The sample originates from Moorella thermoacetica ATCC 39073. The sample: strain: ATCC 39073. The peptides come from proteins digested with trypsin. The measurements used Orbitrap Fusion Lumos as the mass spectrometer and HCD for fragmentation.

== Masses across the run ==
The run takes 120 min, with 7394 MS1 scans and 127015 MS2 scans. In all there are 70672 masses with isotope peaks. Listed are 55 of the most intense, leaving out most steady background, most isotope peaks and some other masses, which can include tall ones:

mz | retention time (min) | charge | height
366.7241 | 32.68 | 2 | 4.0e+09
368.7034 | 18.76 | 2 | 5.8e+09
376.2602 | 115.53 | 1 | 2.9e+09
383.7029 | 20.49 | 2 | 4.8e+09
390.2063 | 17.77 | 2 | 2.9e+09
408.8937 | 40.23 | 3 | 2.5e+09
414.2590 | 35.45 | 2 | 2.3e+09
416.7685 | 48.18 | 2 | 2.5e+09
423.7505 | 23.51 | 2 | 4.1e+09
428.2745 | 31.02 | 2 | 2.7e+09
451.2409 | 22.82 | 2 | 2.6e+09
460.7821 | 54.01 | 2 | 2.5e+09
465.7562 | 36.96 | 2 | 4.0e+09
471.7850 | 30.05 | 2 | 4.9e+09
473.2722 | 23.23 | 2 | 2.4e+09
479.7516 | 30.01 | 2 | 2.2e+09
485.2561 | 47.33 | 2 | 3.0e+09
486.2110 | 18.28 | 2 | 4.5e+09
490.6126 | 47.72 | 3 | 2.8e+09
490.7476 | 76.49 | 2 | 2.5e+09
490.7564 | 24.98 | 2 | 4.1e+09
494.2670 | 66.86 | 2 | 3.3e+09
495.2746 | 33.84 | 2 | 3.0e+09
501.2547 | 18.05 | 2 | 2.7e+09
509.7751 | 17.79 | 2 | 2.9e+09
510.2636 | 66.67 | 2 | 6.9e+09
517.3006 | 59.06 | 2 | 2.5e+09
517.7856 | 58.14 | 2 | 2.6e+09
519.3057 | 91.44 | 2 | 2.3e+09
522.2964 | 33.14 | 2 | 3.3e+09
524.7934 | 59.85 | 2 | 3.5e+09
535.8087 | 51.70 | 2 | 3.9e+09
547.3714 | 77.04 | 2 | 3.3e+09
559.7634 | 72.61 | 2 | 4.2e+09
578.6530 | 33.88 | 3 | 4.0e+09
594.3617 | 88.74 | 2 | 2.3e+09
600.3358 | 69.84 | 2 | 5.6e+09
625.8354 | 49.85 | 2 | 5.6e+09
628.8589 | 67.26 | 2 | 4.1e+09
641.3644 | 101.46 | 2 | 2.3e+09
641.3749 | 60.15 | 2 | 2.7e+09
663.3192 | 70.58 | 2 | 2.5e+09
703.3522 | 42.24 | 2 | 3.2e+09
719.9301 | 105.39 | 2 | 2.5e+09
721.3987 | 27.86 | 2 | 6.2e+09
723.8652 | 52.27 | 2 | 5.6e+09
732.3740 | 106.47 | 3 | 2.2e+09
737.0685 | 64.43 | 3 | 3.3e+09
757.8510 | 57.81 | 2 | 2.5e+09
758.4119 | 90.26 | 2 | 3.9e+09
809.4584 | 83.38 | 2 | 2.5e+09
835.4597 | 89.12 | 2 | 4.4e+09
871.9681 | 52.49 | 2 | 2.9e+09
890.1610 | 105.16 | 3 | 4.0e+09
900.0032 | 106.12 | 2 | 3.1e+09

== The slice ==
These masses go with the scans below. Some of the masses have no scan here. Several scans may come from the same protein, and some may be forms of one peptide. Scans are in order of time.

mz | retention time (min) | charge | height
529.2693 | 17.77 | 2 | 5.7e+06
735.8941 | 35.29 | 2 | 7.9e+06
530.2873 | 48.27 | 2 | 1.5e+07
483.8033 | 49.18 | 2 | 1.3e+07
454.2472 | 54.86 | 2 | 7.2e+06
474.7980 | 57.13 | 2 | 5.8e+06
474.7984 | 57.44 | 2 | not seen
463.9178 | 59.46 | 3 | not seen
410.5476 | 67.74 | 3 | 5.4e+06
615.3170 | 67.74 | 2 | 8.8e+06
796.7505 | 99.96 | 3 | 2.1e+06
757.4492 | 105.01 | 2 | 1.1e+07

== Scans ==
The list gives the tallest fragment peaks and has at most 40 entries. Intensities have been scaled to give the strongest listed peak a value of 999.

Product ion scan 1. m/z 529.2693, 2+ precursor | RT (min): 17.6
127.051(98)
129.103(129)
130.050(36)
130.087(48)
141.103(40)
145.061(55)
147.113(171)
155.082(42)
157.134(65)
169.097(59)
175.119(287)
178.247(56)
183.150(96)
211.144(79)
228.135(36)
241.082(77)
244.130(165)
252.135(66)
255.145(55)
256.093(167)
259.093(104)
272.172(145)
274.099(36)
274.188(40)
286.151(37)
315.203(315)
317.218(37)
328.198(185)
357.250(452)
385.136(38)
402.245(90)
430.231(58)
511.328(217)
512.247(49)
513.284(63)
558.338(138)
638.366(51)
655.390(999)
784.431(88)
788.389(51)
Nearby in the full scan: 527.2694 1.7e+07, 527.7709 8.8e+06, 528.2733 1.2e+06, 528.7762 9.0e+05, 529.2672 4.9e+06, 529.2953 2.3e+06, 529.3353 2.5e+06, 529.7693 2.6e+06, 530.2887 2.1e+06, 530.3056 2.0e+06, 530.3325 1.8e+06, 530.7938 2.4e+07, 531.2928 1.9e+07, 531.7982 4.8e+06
Fragment annotation: b2-H2O = 127.051 | b2 = 145.061 | internal-PG = 155.082 | y1 = 175.119 | internal-VQ = 228.135 | internal-EE-H2O = 241.082 | b3-H2O = 256.093 | internal-EE = 259.093 | y2 = 274.188 | y6^2 = 328.198 | b4-H2O = 385.136 | y3 = 402.245 | y5 = 558.338 | y6-NH3 = 638.366 | y6 = 655.390 | y7 = 784.431
Best match: GSEEPGVQVR (0.99)

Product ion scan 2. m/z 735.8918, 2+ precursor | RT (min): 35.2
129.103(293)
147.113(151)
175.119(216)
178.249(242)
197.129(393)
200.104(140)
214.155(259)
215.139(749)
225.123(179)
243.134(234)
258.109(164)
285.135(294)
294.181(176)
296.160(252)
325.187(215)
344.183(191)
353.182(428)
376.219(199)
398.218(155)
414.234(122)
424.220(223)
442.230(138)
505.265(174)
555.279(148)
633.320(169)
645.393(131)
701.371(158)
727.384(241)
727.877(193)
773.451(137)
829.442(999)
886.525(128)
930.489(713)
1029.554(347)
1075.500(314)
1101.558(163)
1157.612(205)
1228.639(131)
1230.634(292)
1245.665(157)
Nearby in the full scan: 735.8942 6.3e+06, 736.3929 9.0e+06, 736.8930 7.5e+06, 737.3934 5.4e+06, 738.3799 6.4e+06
Fragment annotation: y1-H2O = 129.103 | y1 = 147.113 | internal-PV = 197.129 | internal-AGA = 200.104 | a2 = 215.139 | b2-H2O = 225.123 | b2 = 243.134 | internal-QE = 258.109 | b3-H2O = 296.160 | internal-PVQ = 325.187 | b4-H2O = 353.182 | y4 = 376.219 | a5 = 414.234 | b5-H2O = 424.220 | b5 = 442.230 | y5 = 505.265 | internal-PVQET = 555.279 | y6 = 633.320 | parent-NH3^2 = 727.384 | y8 = 829.442 | y9 = 930.489 | y10 = 1029.554 | y12 = 1157.612 | y13 = 1228.639
Best match: ELAGAVTPVQETAGK (0.99)

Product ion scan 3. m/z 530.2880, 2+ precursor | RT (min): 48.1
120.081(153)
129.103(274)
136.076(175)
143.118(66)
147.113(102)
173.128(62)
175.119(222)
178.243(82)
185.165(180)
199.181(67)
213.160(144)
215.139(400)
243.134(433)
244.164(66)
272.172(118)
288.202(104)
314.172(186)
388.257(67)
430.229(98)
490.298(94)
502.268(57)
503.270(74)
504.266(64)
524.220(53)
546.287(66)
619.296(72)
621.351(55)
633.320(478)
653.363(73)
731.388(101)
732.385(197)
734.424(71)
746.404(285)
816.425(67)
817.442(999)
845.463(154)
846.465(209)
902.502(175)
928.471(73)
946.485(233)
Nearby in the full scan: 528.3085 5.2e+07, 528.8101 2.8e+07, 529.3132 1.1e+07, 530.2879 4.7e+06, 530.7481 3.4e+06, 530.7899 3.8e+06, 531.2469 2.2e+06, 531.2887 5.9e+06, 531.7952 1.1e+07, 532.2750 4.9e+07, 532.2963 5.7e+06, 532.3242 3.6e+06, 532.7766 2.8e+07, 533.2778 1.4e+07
Fragment annotation: y1 = 175.119 | a2 = 215.139 | b2 = 243.134 | y2 = 288.202 | b3 = 314.172 | y4 = 546.287 | y5 = 633.320 | y6 = 746.404 | y7 = 817.442 | y8-H2O = 928.471 | y8 = 946.485
Best match: LEALSEELR (0.99)

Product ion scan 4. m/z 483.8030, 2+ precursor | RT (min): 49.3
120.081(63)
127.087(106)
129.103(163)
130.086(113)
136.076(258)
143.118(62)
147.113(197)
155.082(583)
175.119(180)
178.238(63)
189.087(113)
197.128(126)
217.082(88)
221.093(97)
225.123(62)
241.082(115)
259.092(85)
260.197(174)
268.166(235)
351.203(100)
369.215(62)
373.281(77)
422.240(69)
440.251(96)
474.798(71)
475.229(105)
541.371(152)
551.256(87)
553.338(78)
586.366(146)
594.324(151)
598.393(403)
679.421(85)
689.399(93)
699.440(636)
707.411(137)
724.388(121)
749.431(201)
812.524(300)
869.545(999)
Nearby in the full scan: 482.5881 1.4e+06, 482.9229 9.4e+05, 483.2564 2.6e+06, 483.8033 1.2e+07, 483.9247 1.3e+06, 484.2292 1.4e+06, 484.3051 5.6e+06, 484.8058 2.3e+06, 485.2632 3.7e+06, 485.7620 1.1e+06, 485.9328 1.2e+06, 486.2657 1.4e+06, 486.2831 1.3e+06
Fragment annotation: a2 = 127.087 | y1-H2O = 129.103 | y1-NH3 = 130.086 | y1 = 147.113 | b2 = 155.082 | y2 = 260.197 | b3 = 268.166 | b4-H2O = 351.203 | b4 = 369.215 | y3 = 373.281 | parent-H2O^2 = 474.798 | y5 = 541.371 | b7 = 594.324 | y6 = 598.393 | b8-H2O = 689.399 | y7 = 699.440 | b8 = 707.411 | y8 = 812.524 | y9 = 869.545
Best match: PGLTGPALLK (0.90)

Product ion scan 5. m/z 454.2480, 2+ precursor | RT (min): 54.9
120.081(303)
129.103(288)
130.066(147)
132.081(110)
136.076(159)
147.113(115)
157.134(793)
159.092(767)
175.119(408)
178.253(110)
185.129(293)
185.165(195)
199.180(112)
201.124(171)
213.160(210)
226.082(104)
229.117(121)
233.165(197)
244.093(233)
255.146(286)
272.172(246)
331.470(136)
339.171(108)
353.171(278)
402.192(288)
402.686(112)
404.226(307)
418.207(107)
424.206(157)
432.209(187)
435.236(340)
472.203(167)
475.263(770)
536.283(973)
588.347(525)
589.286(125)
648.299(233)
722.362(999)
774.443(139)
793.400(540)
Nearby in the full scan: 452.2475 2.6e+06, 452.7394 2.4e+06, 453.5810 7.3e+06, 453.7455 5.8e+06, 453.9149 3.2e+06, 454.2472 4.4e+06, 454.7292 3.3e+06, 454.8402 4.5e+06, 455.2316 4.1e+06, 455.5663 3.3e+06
Fragment annotation: immonium Y = 136.076 | a2 = 157.134 | immonium W = 159.092 | y1 = 175.119 | b2 = 185.129 | y2-NH3 = 255.146 | y2 = 272.172 | y5-NH3^2 = 353.171 | y3-NH3 = 418.207 | y3 = 435.236 | y4 = 536.283 | y5 = 722.362 | y6 = 793.400
Best match: LAWTYPR picked at isotope +1 (0.99)

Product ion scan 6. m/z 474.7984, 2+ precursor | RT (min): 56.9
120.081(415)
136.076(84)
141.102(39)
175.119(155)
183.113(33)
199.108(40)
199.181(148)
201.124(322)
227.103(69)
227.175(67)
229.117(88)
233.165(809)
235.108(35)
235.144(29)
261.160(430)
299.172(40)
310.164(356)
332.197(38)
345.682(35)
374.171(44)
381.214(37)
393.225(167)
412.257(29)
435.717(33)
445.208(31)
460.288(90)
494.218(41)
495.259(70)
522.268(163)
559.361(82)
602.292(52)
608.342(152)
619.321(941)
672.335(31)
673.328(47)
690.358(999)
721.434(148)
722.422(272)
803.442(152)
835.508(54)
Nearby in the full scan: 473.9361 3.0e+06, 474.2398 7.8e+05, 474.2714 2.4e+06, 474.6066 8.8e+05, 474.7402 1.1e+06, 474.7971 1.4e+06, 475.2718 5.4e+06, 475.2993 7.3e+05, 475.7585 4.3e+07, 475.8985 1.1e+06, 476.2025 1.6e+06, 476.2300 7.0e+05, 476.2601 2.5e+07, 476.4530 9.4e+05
Fragment annotation: immonium Y = 136.076 | y1 = 175.119 | a2 = 199.181 | b2 = 227.175 | y4 = 460.288 | y5 = 559.361 | y6 = 722.422 | y7 = 835.508
Best match: ILYVALTR (0.90)
Looks chimeric with: FLAPEFAR, charge 2, m/z 475.76; its peaks: b2 = 261.160 | b3 = 332.197 | y3 = 393.225 | y4 = 522.268 | y5 = 619.321 | y6 = 690.358 | y7 = 803.442

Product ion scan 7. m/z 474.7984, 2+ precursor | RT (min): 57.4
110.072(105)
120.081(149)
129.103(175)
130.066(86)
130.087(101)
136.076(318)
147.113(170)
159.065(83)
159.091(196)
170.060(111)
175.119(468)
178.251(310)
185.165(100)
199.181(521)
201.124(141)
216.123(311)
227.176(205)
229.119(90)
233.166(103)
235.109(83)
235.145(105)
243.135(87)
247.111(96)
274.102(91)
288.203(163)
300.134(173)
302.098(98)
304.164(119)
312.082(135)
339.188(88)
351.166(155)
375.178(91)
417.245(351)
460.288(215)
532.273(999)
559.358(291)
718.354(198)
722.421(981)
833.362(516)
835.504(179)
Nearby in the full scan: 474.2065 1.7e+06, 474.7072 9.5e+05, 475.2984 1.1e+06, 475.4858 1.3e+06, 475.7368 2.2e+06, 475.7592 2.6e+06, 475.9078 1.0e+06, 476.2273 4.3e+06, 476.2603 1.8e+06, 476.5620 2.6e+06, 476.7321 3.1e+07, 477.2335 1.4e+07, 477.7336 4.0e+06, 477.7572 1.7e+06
Same precursor as scan 6. Recurring here: that scan's b2, y1, y4, y5, y6 and y7.
Fragment annotation: immonium Y = 136.076 | y1 = 175.119 | a2 = 199.181 | b2 = 227.176 | y4 = 460.288 | y5 = 559.358 | y6 = 722.421 | y7 = 835.504
Best match: ILYVALTR (0.99)

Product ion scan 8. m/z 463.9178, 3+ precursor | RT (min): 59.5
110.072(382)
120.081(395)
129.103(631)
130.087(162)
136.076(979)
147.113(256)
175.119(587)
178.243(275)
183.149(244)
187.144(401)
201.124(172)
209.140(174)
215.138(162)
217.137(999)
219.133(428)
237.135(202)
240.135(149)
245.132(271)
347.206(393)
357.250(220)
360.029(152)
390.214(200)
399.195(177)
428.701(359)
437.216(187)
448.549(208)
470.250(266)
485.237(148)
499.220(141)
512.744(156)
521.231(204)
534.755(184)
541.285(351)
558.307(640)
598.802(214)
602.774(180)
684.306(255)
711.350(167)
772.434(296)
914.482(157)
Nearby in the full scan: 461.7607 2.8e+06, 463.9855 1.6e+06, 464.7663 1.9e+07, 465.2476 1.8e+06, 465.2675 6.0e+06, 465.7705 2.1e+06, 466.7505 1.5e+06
Fragment annotation: immonium H = 110.072 | immonium Y = 136.076 | y1 = 175.119 | y4 = 470.250 | y5 = 541.285 | b11-H2O^2 = 598.802 | y8 = 914.482
Best match: YPTLPYLATGHR picked at isotope +1 (0.70)

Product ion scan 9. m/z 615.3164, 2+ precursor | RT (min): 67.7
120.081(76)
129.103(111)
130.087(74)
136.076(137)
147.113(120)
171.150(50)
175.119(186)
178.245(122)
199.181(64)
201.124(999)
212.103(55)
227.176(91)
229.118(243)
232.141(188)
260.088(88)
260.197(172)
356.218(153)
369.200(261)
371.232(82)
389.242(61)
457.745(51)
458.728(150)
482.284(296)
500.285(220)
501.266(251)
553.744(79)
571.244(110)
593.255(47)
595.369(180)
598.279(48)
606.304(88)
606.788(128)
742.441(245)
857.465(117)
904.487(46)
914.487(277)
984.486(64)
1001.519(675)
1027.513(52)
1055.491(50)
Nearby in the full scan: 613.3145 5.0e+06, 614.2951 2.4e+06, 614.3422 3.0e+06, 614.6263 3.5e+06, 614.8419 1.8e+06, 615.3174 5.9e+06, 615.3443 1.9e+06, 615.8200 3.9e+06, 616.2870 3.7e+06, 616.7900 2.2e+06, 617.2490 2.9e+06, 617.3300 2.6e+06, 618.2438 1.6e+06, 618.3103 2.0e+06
Fragment annotation: immonium F = 120.081 | y1 = 175.119 | internal-LL-CO = 199.181 | a2 = 201.124 | internal-LL = 227.176 | b2 = 229.118 | y2 = 232.141 | internal-SGD = 260.088 | y3 = 369.200 | y8^2 = 457.745 | y4 = 482.284 | y9^2 = 501.266 | y5 = 595.369 | y6 = 742.441 | y7 = 857.465 | y8 = 914.487 | y9-NH3 = 984.486 | y9 = 1001.519
Best match: DLSGDFLLHGR (0.99)

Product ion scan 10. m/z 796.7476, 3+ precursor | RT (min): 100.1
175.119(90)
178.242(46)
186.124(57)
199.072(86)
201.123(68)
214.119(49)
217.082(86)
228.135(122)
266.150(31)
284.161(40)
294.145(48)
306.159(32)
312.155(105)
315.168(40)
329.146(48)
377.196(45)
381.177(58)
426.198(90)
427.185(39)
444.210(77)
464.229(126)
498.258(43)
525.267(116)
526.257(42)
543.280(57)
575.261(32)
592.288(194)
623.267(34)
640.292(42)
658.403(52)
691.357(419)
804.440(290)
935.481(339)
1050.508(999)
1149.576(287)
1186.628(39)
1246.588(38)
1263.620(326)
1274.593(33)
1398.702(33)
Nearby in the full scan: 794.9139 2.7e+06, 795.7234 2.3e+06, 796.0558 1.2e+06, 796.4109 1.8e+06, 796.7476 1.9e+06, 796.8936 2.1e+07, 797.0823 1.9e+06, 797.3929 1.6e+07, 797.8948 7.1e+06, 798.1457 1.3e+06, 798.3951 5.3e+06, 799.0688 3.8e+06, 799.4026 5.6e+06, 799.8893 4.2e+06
Fragment annotation: y1 = 175.119 | a2 = 201.123 | y14-NH3^2 = 804.440 | y10 = 1186.628 | y12 = 1398.702
Best match: DLAGVGGGHLLPDPSSWQVEVVR (0.60)
Looks chimeric with: ESINVDMIVQSAMR, charge 2, m/z 796.89; its peaks: b2 = 217.082 | y2 = 306.159 | y3 = 377.196 | b4 = 444.210 | y4 = 464.229 | b5 = 543.280 | y5 = 592.288 | y6 = 691.357 | y8 = 935.481 | y9 = 1050.508 | y10 = 1149.576 | y11 = 1263.620

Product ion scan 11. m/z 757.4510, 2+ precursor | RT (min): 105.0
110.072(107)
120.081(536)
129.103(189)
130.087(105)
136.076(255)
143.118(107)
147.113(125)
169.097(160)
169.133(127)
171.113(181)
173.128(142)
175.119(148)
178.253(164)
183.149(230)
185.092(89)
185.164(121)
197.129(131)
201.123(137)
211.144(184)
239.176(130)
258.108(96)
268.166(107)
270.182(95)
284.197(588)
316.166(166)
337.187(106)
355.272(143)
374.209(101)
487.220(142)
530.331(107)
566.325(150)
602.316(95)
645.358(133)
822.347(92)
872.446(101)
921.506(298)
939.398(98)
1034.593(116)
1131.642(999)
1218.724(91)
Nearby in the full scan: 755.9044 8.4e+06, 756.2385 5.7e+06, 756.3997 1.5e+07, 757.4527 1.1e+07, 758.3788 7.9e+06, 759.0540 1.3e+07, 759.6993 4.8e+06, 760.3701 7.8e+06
Fragment annotation: y1-H2O = 129.103 | y1-NH3 = 130.087 | immonium Y = 136.076 | a2 = 143.118 | y1 = 147.113 | internal-VP-CO = 169.133 | b2 = 171.113 | internal-PL-CO = 183.149 | internal-VP = 197.129 | internal-PL = 211.144 | internal-DAA = 258.108 | internal-GLV = 270.182 | b3 = 284.197 | internal-PLY = 374.209 | y6 = 530.331 | y11^2 = 566.325 | internal-PLYLD = 602.316 | y7 = 645.358 | y9 = 921.506 | y10 = 1034.593 | y11 = 1131.642
Best match: LGLVPLYLDAAAGIK (0.99)

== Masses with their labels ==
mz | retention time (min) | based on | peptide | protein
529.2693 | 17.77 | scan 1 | GSEEPGVQVR | addA
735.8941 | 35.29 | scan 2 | ELAGAVTPVQETAGK | addA
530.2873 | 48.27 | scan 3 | LEALSEELR | addA
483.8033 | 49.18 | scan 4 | PGLTGPALLK | PurM-like N-terminal domain-containing protein (Q2RM14)
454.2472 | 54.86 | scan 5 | LAWTYPR picked at isotope +1 | addA
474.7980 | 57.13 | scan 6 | ILYVALTR | addA
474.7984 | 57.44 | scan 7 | ILYVALTR | addA
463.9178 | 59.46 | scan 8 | YPTLPYLATGHR picked at isotope +1 (uncertain) | addA, if the peptide is right
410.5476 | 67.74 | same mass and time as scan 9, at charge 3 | DLSGDFLLHGR | addA
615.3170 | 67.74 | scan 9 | DLSGDFLLHGR | addA
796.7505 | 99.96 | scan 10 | DLAGVGGGHLLPDPSSWQVEVVR (uncertain) | addA, if the peptide is right
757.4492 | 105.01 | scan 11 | LGLVPLYLDAAAGIK | addA

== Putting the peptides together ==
- Scans 1, 2, 3, 5, 6, 7, 9 and 11: 7 peptides of ATP-dependent helicase/nuclease subunit A (addA, Q2RL77). These scans cover residues 933-958, 973-989, 1081-1090, 1120-1134 and 1178-1184 of its 1405 residues. Scans 8 and 10 may belong here too.